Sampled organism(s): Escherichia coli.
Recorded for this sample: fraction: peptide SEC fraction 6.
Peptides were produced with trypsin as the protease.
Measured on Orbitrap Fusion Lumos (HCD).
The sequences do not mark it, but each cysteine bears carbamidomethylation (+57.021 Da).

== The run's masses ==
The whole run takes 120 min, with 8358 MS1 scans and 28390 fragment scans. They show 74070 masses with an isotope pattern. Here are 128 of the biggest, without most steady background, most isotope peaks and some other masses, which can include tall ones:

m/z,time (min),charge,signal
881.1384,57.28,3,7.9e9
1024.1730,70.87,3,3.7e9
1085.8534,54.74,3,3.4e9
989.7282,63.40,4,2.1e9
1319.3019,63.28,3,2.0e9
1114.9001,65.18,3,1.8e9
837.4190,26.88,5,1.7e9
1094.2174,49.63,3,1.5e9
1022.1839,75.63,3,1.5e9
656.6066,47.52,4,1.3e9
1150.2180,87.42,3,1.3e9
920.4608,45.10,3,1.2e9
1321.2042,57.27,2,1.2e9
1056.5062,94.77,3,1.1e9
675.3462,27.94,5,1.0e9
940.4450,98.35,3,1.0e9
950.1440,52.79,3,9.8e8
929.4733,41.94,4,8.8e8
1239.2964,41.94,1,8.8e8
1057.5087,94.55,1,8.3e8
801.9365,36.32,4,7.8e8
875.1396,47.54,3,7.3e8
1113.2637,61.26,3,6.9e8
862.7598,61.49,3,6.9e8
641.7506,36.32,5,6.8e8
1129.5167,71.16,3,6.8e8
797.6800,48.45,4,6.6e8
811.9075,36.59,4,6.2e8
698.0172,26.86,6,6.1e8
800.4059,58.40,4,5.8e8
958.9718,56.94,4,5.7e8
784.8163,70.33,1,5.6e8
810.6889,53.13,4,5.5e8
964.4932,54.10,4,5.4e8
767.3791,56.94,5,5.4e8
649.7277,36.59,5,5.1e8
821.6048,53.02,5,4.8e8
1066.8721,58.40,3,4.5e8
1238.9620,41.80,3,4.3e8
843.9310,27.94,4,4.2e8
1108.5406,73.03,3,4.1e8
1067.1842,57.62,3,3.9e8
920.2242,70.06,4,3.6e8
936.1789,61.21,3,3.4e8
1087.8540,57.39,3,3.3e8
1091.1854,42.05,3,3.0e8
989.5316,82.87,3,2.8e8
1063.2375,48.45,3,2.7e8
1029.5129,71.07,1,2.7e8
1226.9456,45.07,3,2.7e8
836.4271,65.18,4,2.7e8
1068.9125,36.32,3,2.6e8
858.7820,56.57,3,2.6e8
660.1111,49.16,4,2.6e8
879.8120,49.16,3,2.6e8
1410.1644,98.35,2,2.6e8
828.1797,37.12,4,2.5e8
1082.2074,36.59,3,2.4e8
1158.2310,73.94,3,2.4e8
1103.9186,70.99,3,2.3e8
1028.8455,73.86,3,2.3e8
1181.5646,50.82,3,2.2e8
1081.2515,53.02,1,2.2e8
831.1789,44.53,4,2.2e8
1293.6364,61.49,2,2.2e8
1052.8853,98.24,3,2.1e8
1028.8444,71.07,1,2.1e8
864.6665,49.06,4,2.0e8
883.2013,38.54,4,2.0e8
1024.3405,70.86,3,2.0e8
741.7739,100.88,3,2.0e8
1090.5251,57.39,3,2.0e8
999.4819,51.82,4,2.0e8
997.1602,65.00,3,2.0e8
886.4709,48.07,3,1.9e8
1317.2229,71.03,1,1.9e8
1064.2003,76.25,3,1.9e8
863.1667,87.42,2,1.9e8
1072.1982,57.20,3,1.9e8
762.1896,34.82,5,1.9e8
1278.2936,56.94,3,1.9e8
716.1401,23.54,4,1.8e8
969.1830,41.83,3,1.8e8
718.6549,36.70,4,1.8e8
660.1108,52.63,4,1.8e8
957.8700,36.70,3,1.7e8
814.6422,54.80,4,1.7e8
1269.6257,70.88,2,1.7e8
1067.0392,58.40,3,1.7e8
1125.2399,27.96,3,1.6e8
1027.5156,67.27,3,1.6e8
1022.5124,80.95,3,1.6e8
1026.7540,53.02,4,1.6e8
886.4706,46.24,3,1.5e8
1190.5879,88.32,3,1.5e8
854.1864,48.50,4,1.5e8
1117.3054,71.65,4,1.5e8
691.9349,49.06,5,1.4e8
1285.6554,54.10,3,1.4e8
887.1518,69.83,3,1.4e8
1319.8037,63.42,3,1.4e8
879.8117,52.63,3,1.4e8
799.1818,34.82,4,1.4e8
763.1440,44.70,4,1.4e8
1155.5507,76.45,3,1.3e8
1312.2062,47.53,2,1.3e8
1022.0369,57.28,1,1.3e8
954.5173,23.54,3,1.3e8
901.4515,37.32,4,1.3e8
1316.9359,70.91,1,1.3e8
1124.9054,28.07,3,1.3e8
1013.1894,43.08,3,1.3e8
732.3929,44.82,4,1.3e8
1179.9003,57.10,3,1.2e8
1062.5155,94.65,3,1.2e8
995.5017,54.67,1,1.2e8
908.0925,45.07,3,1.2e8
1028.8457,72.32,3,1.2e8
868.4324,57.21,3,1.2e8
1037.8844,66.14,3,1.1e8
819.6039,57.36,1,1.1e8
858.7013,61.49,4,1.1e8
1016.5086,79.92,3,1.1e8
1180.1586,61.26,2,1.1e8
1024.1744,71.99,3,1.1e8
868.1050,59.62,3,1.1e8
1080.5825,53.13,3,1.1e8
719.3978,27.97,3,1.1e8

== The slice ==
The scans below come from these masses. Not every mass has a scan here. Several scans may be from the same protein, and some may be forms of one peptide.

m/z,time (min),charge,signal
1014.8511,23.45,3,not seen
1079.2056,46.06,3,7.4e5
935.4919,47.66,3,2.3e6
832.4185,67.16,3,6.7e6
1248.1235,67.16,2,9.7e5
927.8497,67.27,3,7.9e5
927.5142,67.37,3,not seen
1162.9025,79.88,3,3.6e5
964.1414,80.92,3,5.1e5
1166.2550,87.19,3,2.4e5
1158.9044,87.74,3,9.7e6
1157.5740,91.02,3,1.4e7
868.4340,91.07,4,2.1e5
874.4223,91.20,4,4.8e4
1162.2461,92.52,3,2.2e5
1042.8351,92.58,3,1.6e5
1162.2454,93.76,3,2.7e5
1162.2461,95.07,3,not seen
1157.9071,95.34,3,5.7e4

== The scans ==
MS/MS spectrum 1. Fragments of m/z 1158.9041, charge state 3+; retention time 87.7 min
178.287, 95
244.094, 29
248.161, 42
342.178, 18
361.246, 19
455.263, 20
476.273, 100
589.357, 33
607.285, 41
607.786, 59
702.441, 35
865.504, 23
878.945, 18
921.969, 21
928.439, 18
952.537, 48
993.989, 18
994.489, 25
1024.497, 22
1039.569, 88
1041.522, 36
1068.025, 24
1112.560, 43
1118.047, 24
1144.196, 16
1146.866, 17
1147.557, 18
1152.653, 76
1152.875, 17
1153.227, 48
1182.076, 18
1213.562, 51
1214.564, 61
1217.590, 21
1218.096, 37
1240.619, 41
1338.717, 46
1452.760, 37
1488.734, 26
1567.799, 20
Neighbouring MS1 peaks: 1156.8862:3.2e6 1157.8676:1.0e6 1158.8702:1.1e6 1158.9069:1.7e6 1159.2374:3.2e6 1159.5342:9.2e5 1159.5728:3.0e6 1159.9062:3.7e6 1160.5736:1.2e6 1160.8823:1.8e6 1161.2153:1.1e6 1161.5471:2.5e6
Suggested sequence: GGLNLTNEELAQTFTEW(kyn)NNGELSSYLIDITK [0.85]; something unlisted [0.15]
From: 6-phosphogluconate dehydrogenase, decarboxylating (gnd, P00350)
Fragment ions: 476.273 -> y4, 1039.569 -> y9, 1152.653 -> y10, 1153.227 -> parent-NH3 3+, 952.537 -> y8, 1338.717 -> y12, 1112.560 -> b11, 248.161 -> y2, 1240.619 -> b12, 1218.096 -> y21 2+ 13C, 1452.760 -> y13, 1041.522 -> b10, 702.441 -> y6, 589.357 -> y5, 244.094 -> internal-NE, 1488.734 -> b14, 994.489 -> y17 2+ 13C, 1118.047 -> y19 2+, 865.504 -> y7, 1024.497 -> b10-NH3, 1217.590 -> y21 2+, 455.263 -> b5, 361.246 -> y3, 928.439 -> b9, 342.178 -> b4, 1182.076 -> y20 2+, 878.945 -> y15 2+, 993.989 -> y17 2+

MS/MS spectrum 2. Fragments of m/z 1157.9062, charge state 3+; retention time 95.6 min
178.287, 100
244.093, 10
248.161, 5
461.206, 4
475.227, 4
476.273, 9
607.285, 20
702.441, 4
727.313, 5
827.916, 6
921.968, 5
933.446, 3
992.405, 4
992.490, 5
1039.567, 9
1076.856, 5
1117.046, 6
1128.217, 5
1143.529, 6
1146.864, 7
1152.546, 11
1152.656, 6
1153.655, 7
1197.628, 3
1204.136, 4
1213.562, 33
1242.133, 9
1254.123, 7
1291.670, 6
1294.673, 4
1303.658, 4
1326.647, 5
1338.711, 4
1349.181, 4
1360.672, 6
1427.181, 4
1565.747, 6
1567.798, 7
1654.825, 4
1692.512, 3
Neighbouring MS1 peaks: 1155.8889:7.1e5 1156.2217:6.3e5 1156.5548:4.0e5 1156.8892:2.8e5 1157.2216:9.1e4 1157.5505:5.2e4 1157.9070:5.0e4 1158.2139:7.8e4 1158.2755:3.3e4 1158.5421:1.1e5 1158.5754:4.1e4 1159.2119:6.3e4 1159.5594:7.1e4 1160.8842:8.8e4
Compared with scan 1, the neutral mass is about 2.99 Da lighter. Recurring here: that scan's y2, y4, y6, y9, y10 and y12. Moved by the same mass, divided by the ion's charge: scan 1's y17 2+ to 992.490.
Suggested sequence: GGLNLTNEELAQTFTEWNN(deam)GELSSYLIDITK [0.65]; GGLNLTNEELAQTFTEWN(deam)NGELSSYLIDITK [0.15]; GGLNLTNEELAQTFTEWNNGELSSYLIDITK selected as M+1 [0.05]; something unlisted [0.15]
From: 6-phosphogluconate dehydrogenase, decarboxylating (gnd, P00350)
Fragment ions, assuming the first: 1039.567 -> y9, 476.273 -> y4, 1567.798 -> y14, 1153.655 -> y10 13C, 1565.747 -> y27 2+, 1152.656 -> y10, 992.490 -> y17 2+, 248.161 -> y2, 702.441 -> y6, 1338.711 -> y12, 933.446 -> y16-NH3 2+

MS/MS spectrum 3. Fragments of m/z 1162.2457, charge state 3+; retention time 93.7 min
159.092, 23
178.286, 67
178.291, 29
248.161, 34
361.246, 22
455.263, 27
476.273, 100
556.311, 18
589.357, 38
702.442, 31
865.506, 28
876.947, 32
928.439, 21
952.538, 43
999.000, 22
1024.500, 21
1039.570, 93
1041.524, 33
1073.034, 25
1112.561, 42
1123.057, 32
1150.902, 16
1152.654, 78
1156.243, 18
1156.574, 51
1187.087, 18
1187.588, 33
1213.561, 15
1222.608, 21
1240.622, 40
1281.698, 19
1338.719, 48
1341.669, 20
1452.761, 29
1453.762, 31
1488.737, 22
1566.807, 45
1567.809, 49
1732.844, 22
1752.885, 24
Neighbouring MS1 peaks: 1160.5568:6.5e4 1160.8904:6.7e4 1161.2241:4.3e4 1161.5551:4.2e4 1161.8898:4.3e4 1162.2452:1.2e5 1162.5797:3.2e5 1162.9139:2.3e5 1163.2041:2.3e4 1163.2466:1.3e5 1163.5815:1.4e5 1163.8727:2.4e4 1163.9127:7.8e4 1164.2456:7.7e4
Relative to scan 1, this peptide measures about 10.02 Da heavier. Recurring here: that scan's y5, y6, y7, y8, y9, y10, y12 and y13. Moved by the same mass, divided by the ion's charge: scan 1's y17 2+ to 999.000, y19 2+ to 1123.057, y20 2+ to 1187.087, y21 2+ to 1222.608.
Suggested sequence: GGLNLTNEELAQTFTE(me)WNNGELSSYLIDITK [0.85]; something unlisted [0.15]
From: 6-phosphogluconate dehydrogenase, decarboxylating (gnd, P00350)
Fragment ions: 476.273 -> y4, 1039.570 -> y9, 1152.654 -> y10, 1156.574 -> parent-NH3 3+, 1567.809 -> y14 13C, 1338.719 -> y12, 1566.807 -> y14, 952.538 -> y8, 1112.561 -> b11, 1240.622 -> b12, 589.357 -> y5, 248.161 -> y2, 1041.524 -> b10, 1187.588 -> y20 2+ 13C, 1123.057 -> y19 2+, 876.947 -> y15 2+, 702.442 -> y6, 1453.762 -> y13 13C, 1452.761 -> y13, 865.506 -> y7, 455.263 -> b5, 1752.885 -> y15, 159.092 -> imm W, 1732.844 -> b16, 999.000 -> y17 2+, 1488.737 -> b14, 361.246 -> y3, 928.439 -> b9, 1024.500 -> b10-NH3, 1222.608 -> y21 2+, 1341.669 -> b13, 1281.698 -> y11, 556.311 -> b6, 1187.087 -> y20 2+, 1156.243 -> parent-H2O 3+

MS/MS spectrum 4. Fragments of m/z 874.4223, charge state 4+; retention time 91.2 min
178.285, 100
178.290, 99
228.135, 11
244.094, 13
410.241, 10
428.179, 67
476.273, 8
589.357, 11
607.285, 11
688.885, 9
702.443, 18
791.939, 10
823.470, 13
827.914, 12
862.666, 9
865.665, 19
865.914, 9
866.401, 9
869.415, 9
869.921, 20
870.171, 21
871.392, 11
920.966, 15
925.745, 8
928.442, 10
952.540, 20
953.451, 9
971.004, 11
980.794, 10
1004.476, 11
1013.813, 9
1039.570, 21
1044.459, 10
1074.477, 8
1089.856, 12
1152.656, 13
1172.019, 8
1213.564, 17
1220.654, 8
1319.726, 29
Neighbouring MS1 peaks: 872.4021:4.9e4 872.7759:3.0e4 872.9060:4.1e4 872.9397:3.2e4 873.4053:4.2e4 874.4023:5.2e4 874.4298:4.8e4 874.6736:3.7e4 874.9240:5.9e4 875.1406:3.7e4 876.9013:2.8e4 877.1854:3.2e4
Suggested sequence: GGLNLTNEELAQTFTEWNNGELSSYLIDITK with an aluminium ion in place of three protons (+23.958 Da); the site is not settled [0.40]; something unlisted [0.60]
From: 6-phosphogluconate dehydrogenase, decarboxylating (gnd, P00350), if the peptide is right
Fragment ions: 870.171 -> parent-NH3 4+, 1039.570 -> y9, 952.540 -> y8, 869.921 -> parent-H2O 4+, 702.443 -> y6, 1152.656 -> y10, 228.135 -> b3, 589.357 -> y5, 928.442 -> b9, 953.451 -> y16 2+, 476.273 -> y4

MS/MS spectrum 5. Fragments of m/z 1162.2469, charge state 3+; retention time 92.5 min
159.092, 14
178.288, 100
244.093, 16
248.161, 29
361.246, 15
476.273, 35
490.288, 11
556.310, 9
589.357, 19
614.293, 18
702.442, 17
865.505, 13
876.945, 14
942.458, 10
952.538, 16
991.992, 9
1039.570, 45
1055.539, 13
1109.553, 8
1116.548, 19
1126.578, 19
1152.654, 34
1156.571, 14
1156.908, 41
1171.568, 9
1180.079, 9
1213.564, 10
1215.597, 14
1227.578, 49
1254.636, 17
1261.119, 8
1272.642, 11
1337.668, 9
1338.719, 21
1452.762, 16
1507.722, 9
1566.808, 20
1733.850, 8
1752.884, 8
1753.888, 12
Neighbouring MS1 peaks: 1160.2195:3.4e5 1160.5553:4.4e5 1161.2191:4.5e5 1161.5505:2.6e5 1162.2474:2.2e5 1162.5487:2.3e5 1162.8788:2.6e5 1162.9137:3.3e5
Suggested sequence: GGLNLTNE(me)ELAQTFTEWNNGELSSYLIDITK [0.45]; GGLNLTNEE(me)LAQTFTEWNNGELSSYLIDITK [0.45]
Positional isomers that this scan does not fully resolve.
From: 6-phosphogluconate dehydrogenase, decarboxylating (gnd, P00350)
Fragment ions, assuming the first: 1039.570 -> y9, 1156.908 -> parent-NH3 3+ 13C, 476.273 -> y4, 1152.654 -> y10, 248.161 -> y2, 1338.719 -> y12, 1566.808 -> y14, 1126.578 -> b11, 589.357 -> y5, 702.442 -> y6, 1254.636 -> b12, 952.538 -> y8, 1452.762 -> y13, 361.246 -> y3, 159.092 -> imm W, 876.945 -> y15 2+, 1156.571 -> parent-NH3 3+, 1215.597 -> y21 2+, 1055.539 -> b10, 865.505 -> y7, 1753.888 -> y15 13C, 942.458 -> b9, 991.992 -> y17 2+, 1180.079 -> y20 2+, 1337.668 -> b13-H2O, 1171.568 -> y20-NH3 2+, 556.310 -> b6, 1109.553 -> b11-NH3, 1752.884 -> y15

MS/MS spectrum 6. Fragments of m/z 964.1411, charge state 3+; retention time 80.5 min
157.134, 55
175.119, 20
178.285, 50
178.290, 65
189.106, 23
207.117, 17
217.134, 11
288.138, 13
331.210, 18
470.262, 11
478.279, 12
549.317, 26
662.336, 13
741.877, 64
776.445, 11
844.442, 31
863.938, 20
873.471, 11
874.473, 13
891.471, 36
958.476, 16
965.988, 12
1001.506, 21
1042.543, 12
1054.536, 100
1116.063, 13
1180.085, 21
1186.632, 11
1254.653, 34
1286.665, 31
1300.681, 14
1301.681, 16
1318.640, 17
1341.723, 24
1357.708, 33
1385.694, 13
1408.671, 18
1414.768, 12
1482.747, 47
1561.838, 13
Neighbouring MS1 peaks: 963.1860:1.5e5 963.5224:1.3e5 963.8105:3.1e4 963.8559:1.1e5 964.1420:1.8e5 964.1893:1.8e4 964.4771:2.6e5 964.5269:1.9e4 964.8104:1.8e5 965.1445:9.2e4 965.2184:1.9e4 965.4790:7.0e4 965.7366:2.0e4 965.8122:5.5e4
Suggested sequence: unassigned

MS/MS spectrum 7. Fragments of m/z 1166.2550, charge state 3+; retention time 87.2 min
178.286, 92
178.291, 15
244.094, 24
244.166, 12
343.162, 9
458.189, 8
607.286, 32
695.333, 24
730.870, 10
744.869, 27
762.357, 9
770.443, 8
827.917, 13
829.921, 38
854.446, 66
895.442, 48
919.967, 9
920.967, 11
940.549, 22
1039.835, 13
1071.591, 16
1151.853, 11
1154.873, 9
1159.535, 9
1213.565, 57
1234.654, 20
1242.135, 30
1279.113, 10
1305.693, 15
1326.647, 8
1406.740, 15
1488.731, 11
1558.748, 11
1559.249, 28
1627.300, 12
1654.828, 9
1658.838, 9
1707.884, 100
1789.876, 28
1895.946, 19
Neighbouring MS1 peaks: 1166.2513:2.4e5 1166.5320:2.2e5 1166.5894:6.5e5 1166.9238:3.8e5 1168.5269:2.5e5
Suggested sequence: LGDHPQNPSWSLGVLGMPGFTAYMGLLDIGQPK [0.90]
From: NADPH-dependent curcumin reductase (curA, P76113)
Fragment ions: 1707.884 -> y16, 854.446 -> y16 2+, 895.442 -> b17 2+, 829.921 -> b16 2+, 1789.876 -> b17, 744.869 -> b14 2+, 695.333 -> b13 2+, 940.549 -> y9, 1234.654 -> y11, 1895.946 -> y18, 1071.591 -> y10, 1406.740 -> y13, 1305.693 -> y12, 1627.300 -> b31 2+, 244.166 -> y2, 1488.731 -> b14, 1279.113 -> b24 2+, 1654.828 -> y31-H2O 2+, 762.357 -> b7, 1658.838 -> b16, 919.967 -> y17 2+, 770.443 -> y7

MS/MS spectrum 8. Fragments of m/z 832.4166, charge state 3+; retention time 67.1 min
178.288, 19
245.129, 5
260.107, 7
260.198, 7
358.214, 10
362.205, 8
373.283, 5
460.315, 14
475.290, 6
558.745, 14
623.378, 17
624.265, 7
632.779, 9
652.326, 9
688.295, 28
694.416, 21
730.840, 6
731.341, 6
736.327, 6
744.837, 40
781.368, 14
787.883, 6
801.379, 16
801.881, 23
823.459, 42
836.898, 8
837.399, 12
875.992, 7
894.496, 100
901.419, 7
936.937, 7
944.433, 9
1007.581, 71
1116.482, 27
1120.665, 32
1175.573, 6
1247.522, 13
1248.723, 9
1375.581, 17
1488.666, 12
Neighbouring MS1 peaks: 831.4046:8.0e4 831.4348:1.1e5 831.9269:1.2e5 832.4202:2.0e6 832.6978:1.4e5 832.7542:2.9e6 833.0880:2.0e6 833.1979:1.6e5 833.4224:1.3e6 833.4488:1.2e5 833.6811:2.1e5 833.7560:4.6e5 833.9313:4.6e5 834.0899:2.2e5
Suggested sequence: MVHNGIEYGDMQLIAEAYSLLK [0.99]
From: 6-phosphogluconate dehydrogenase, decarboxylating (gnd, P00350)
Fragment ions: 894.496 -> y8, 1007.581 -> y9, 823.459 -> y7, 744.837 -> b13 2+, 1120.665 -> y10, 688.295 -> b12 2+, 1116.482 -> b10, 801.881 -> b14 2+ 13C, 694.416 -> y6, 623.378 -> y5, 1375.581 -> b12, 801.379 -> b14 2+, 558.745 -> b10 2+, 460.315 -> y4, 781.368 -> b7, 1247.522 -> b11, 837.399 -> b15 2+ 13C, 1488.666 -> b13, 1248.723 -> y11, 944.433 -> b8, 652.326 -> b6, 836.898 -> b15 2+, 624.265 -> b11 2+, 260.198 -> y2, 901.419 -> b16 2+, 936.937 -> b17 2+, 260.107 -> internal-MQ, 736.327 -> b13-NH3 2+, 373.283 -> y3

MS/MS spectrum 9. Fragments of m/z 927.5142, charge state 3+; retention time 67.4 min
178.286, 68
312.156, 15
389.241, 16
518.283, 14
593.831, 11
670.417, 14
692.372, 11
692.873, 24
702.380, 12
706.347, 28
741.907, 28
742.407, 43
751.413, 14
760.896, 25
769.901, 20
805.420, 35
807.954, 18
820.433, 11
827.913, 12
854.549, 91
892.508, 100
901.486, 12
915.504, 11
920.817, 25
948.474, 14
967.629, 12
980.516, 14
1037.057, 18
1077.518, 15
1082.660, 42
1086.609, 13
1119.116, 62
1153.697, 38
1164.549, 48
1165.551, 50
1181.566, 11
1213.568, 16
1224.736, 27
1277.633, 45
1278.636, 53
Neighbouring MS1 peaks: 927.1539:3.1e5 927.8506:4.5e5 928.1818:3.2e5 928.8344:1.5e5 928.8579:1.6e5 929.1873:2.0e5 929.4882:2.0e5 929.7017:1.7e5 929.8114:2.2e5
Suggested sequence: LTGTIALACPVEQTTAADLPLTLAIAR [0.90]
From: PTS-dependent dihydroxyacetone kinase operon regulatory protein (dhaR, P76016)
Fragment ions: 854.549 -> y8, 1082.660 -> y10, 1153.697 -> y11, 1224.736 -> y12, 670.417 -> b7, 967.629 -> y9, 901.486 -> b9
Probable second peptide in the scan: KAMLQDIATLTGGTVISEEIGMELEK (3+), giving 389.241 -> y3, 518.283 -> y4, 706.347 -> y6, 948.474 -> y8, 1077.518 -> y9, 1164.549 -> y10, 1277.633 -> y11

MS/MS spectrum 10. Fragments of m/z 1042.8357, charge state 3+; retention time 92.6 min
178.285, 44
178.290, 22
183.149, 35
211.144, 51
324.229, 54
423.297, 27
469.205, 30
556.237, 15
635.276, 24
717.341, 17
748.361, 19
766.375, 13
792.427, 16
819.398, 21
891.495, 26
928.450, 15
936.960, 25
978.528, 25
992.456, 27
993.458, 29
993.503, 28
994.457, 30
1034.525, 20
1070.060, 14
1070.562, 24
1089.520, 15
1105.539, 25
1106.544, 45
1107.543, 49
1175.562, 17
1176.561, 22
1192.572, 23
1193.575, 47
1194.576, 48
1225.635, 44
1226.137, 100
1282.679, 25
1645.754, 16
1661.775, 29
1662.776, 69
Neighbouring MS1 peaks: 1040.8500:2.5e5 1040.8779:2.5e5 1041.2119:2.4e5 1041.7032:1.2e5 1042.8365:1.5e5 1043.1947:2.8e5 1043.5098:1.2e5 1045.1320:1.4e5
Suggested sequence: LVSCAWPGNDFELYSVIENLALSSDNGR [0.60]; something unlisted [0.40]
From: PTS-dependent dihydroxyacetone kinase operon regulatory protein (dhaR, P76016), if the peptide is right
Fragment ions: 635.276 -> y6, 1176.561 -> y11 13C, 819.398 -> y8, 748.361 -> y7, 717.341 -> b6, 1175.562 -> y11

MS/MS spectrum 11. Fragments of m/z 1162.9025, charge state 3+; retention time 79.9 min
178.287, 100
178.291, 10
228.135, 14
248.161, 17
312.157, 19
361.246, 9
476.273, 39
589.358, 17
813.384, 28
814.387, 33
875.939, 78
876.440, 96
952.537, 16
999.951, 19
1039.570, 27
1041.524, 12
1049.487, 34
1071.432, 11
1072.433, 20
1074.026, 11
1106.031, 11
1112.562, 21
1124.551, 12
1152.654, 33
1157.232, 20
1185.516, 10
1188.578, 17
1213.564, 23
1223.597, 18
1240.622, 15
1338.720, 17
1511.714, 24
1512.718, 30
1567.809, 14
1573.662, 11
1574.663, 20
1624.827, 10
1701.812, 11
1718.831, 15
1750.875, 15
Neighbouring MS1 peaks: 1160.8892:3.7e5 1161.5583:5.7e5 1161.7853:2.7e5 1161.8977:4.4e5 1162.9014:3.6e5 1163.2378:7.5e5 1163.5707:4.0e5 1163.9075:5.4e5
Suggested sequence: GGLNLTNEELAQTFTEW(ox)NNGELSSYLIDITK [0.35]; something unlisted [0.65]
From: 6-phosphogluconate dehydrogenase, decarboxylating (gnd, P00350), if the peptide is right
Fragment ions: 876.440 -> y15-H2O 2+ 13C, 875.939 -> y15-H2O 2+, 476.273 -> y4, 1152.654 -> y10, 1039.570 -> y9, 1112.562 -> b11, 1157.232 -> parent-NH3 3+, 1223.597 -> y21 2+, 248.161 -> y2, 1338.720 -> y12, 589.358 -> y5, 952.537 -> y8, 1240.622 -> b12, 1750.875 -> y15-H2O, 1718.831 -> b16, 228.135 -> b3, 1041.524 -> b10, 1701.812 -> b16-NH3, 361.246 -> y3

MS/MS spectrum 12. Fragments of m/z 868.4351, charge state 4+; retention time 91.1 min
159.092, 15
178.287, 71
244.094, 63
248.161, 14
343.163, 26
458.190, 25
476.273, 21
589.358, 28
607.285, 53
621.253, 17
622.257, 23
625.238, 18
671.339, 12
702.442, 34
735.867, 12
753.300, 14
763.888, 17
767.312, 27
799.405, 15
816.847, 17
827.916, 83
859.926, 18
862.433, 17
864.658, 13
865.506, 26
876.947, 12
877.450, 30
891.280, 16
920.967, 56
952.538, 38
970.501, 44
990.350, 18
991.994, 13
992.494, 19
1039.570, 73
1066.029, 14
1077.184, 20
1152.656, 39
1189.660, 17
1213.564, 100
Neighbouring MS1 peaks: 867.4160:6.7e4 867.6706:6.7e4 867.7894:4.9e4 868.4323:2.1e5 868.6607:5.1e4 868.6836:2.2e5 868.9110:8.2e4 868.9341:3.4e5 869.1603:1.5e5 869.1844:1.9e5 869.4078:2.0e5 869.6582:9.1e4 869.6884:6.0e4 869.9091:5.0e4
Compared with scan 1, the neutral mass is about 3.98 Da lighter. Recurring here: that scan's y2, y4, y5, y6, y7, y8, y9 and y10. Moved by the same mass, divided by the ion's charge: scan 1's y15 2+ to 876.947, y17 2+ to 991.994.
Suggested sequence: GGLNLTNEELAQTFTEWNNGELSSYLIDITK [0.90]
From: 6-phosphogluconate dehydrogenase, decarboxylating (gnd, P00350)
Fragment ions: 1039.570 -> y9, 1152.656 -> y10, 952.538 -> y8, 702.442 -> y6, 589.358 -> y5, 865.506 -> y7, 476.273 -> y4, 992.494 -> y17 2+ 13C, 159.092 -> imm W, 799.405 -> b8, 248.161 -> y2, 991.994 -> y17 2+, 876.947 -> y15 2+
Probable second peptide in the scan: DQVDYM(ox)DVSTQQVVSVGASLIPFLEHDDANR (4+), giving 244.094 -> b2, 343.163 -> b3, 458.190 -> b4, 621.253 -> b5, 1213.564 -> y10

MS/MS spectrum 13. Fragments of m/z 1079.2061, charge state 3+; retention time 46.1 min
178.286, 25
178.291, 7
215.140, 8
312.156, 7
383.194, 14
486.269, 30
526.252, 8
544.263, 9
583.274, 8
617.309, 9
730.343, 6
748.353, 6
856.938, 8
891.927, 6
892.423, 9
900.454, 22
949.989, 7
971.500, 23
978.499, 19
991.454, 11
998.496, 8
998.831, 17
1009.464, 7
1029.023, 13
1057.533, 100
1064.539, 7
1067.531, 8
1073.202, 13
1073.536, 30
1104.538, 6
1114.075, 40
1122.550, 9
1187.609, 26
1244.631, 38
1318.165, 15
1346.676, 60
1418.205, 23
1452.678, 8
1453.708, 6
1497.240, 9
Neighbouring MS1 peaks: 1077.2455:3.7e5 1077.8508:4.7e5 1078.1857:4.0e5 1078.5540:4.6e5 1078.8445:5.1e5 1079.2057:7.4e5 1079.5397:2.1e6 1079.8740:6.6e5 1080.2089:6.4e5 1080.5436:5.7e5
Suggested sequence: ELSAE(me)GFNFIGTGVSGGEEGALKGPSIMPGGQK [0.90]
From: 6-phosphogluconate dehydrogenase, decarboxylating (gnd, P00350)
Fragment ions: 1057.533 -> y23 2+, 1346.676 -> y28 2+, 1114.075 -> y24 2+, 1244.631 -> y26 2+, 1073.536 -> parent-NH3 3+, 486.269 -> y5, 1187.609 -> y25 2+, 971.500 -> y10, 1418.205 -> y29 2+, 900.454 -> y19 2+, 978.499 -> y21 2+, 998.831 -> y31 3+ 13C, 1318.165 -> y27 2+, 383.194 -> b4-H2O, 1073.202 -> parent-H2O 3+, 1029.023 -> y22 2+, 991.454 -> b9-H2O, 1122.550 -> b10, 1497.240 -> y31 2+, 617.309 -> y6, 544.263 -> b5, 998.496 -> y31 3+, 856.938 -> y18 2+, 526.252 -> b5-H2O, 215.140 -> a2, 583.274 -> b6-H2O, 312.156 -> b3-H2O, 1009.464 -> b9, 949.989 -> y20 2+, 748.353 -> b7, 730.343 -> b7-H2O, 1104.538 -> b10-H2O

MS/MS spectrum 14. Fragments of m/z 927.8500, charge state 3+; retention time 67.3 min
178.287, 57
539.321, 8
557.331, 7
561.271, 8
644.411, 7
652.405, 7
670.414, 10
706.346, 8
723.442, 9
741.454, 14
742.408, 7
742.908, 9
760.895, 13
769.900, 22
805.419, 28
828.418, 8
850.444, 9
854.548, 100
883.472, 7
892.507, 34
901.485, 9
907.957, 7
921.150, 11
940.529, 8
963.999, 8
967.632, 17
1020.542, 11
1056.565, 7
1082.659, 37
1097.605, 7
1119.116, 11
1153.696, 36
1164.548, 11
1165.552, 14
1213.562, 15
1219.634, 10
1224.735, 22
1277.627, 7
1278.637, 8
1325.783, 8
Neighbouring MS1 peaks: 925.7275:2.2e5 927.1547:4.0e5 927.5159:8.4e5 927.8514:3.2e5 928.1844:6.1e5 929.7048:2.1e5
Suggested sequence: LTGTIALACPVEQTTAADLPLTLAIAR selected as M+1 [0.90]
From: PTS-dependent dihydroxyacetone kinase operon regulatory protein (dhaR, P76016)
Fragment ions: 854.548 -> y8, 1082.659 -> y10, 1153.696 -> y11, 1224.735 -> y12, 967.632 -> y9, 741.454 -> b8, 1020.542 -> y19 2+, 670.414 -> b7, 901.485 -> b9, 723.442 -> b8-H2O, 539.321 -> b6-H2O, 1325.783 -> y13, 940.529 -> y18 2+, 883.472 -> b9-H2O, 652.405 -> b7-H2O, 644.411 -> y6, 557.331 -> b6, 1097.605 -> b11

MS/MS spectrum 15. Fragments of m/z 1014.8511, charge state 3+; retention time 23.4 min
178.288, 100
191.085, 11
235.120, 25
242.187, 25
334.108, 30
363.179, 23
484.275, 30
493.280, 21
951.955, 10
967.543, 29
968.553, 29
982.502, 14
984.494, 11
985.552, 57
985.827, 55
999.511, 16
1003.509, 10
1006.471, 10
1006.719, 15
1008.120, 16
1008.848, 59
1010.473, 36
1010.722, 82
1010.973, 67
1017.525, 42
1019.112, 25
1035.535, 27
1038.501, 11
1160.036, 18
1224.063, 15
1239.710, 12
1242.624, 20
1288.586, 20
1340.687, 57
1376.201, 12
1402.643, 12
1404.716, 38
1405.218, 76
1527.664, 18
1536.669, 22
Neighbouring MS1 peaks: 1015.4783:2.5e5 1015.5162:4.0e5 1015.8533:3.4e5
Suggested sequence: PHGAPVPENFRLEEDDVATPGEGQVLLR [0.90]
From: NADPH-dependent curcumin reductase (curA, P76113)
Fragment ions: 1405.218 -> y26 2+ 13C, 1008.848 -> parent-H2O 3+, 1340.687 -> y24 2+, 1404.716 -> y26 2+, 968.553 -> y9, 235.120 -> b2, 363.179 -> b4, 1242.624 -> y22 2+, 982.502 -> y27 3+, 1239.710 -> y12, 1376.201 -> y25 2+, 951.955 -> b17 2+

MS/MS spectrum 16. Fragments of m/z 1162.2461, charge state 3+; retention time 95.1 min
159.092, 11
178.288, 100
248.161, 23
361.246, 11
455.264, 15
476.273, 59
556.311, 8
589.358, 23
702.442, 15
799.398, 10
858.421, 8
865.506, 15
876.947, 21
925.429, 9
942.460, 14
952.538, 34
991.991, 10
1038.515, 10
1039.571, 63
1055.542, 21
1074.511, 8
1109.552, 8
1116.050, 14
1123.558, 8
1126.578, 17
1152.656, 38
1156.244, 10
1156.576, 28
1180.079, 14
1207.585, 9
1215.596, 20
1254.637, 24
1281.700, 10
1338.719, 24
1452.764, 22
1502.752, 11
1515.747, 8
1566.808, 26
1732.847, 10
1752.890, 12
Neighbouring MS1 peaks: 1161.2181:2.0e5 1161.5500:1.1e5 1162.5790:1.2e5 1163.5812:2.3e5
The same precursor as scan 3. A modification may sit on another residue here, which would move the fragments between the two sites. The peaks in common include that scan's y9, y10, y11, y12, y13, y14, y15 and y15 2+.
Suggested sequence: GGLNLTNEE(me)LAQTFTEWNNGELSSYLIDITK [0.85]; something unlisted [0.15]
From: 6-phosphogluconate dehydrogenase, decarboxylating (gnd, P00350)
Fragment ions: 1039.571 -> y9, 476.273 -> y4, 1152.656 -> y10, 952.538 -> y8, 1156.576 -> parent-NH3 3+, 1566.808 -> y14, 1254.637 -> b12, 1338.719 -> y12, 248.161 -> y2, 589.358 -> y5, 1452.764 -> y13, 876.947 -> y15 2+, 1055.542 -> b10, 1215.596 -> y21 2+, 1126.578 -> b11, 702.442 -> y6, 865.506 -> y7, 455.264 -> b5, 1116.050 -> y19 2+, 942.460 -> b9, 1180.079 -> y20 2+, 1752.890 -> y15, 361.246 -> y3, 159.092 -> imm W, 1502.752 -> b14, 991.991 -> y17 2+, 1156.244 -> parent-H2O 3+, 799.398 -> b8, 1732.847 -> b16, 1038.515 -> b10-NH3, 1281.700 -> y11, 925.429 -> b9-NH3, 556.311 -> b6, 1109.552 -> b11-NH3, 1515.747 -> y26 2+

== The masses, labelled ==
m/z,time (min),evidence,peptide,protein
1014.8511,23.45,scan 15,PHGAPVPENFRLEEDDVATPGEGQVLLR,curA
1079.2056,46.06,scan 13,ELSAE(me)GFNFIGTGVSGGEEGALKGPSIMPGGQK,gnd
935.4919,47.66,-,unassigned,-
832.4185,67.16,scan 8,MVHNGIEYGDMQLIAEAYSLLK,gnd
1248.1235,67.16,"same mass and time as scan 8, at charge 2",MVHNGIEYGDMQLIAEAYSLLK,gnd
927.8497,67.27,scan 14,LTGTIALACPVEQTTAADLPLTLAIAR selected as M+1,dhaR
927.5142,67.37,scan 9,LTGTIALACPVEQTTAADLPLTLAIAR,dhaR
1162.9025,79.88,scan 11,GGLNLTNEELAQTFTEW(ox)NNGELSSYLIDITK (only a guess),"gnd, if the peptide is right"
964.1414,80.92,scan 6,unassigned,-
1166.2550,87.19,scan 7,LGDHPQNPSWSLGVLGMPGFTAYMGLLDIGQPK,curA
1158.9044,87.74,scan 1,GGLNLTNEELAQTFTEW(kyn)NNGELSSYLIDITK,gnd
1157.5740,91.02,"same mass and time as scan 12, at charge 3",GGLNLTNEELAQTFTEWNNGELSSYLIDITK,gnd
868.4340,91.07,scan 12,GGLNLTNEELAQTFTEWNNGELSSYLIDITK,gnd
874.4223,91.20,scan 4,"GGLNLTNEELAQTFTEWNNGELSSYLIDITK and an aluminium ion in place of three protons (+23.958 Da), position not fixed by the fragments (only a guess)","gnd, if the peptide is right"
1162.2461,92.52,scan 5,GGLNLTNE(me)ELAQTFTEWNNGELSSYLIDITK (site uncertain),gnd
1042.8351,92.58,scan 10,LVSCAWPGNDFELYSVIENLALSSDNGR (uncertain),"dhaR, if the peptide is right"
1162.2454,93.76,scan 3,GGLNLTNEELAQTFTE(me)WNNGELSSYLIDITK,gnd
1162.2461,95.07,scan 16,GGLNLTNEE(me)LAQTFTEWNNGELSSYLIDITK,gnd
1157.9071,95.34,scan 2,GGLNLTNEELAQTFTEWNN(deam)GELSSYLIDITK (modification uncertain),gnd

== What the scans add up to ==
- Scans 1, 2, 3, 5, 8, 12, 13 and 16: 3 peptides of 6-phosphogluconate dehydrogenase, decarboxylating (gnd, P00350). These scans cover residues 114-146 and 184-236 of its 468 residues. Scans 4 and 11 may belong here too.
- Scans 7 and 15: 2 peptides of NADPH-dependent curcumin reductase (curA, P76113). These scans cover residues 17-44 and 116-148 of its 345 residues.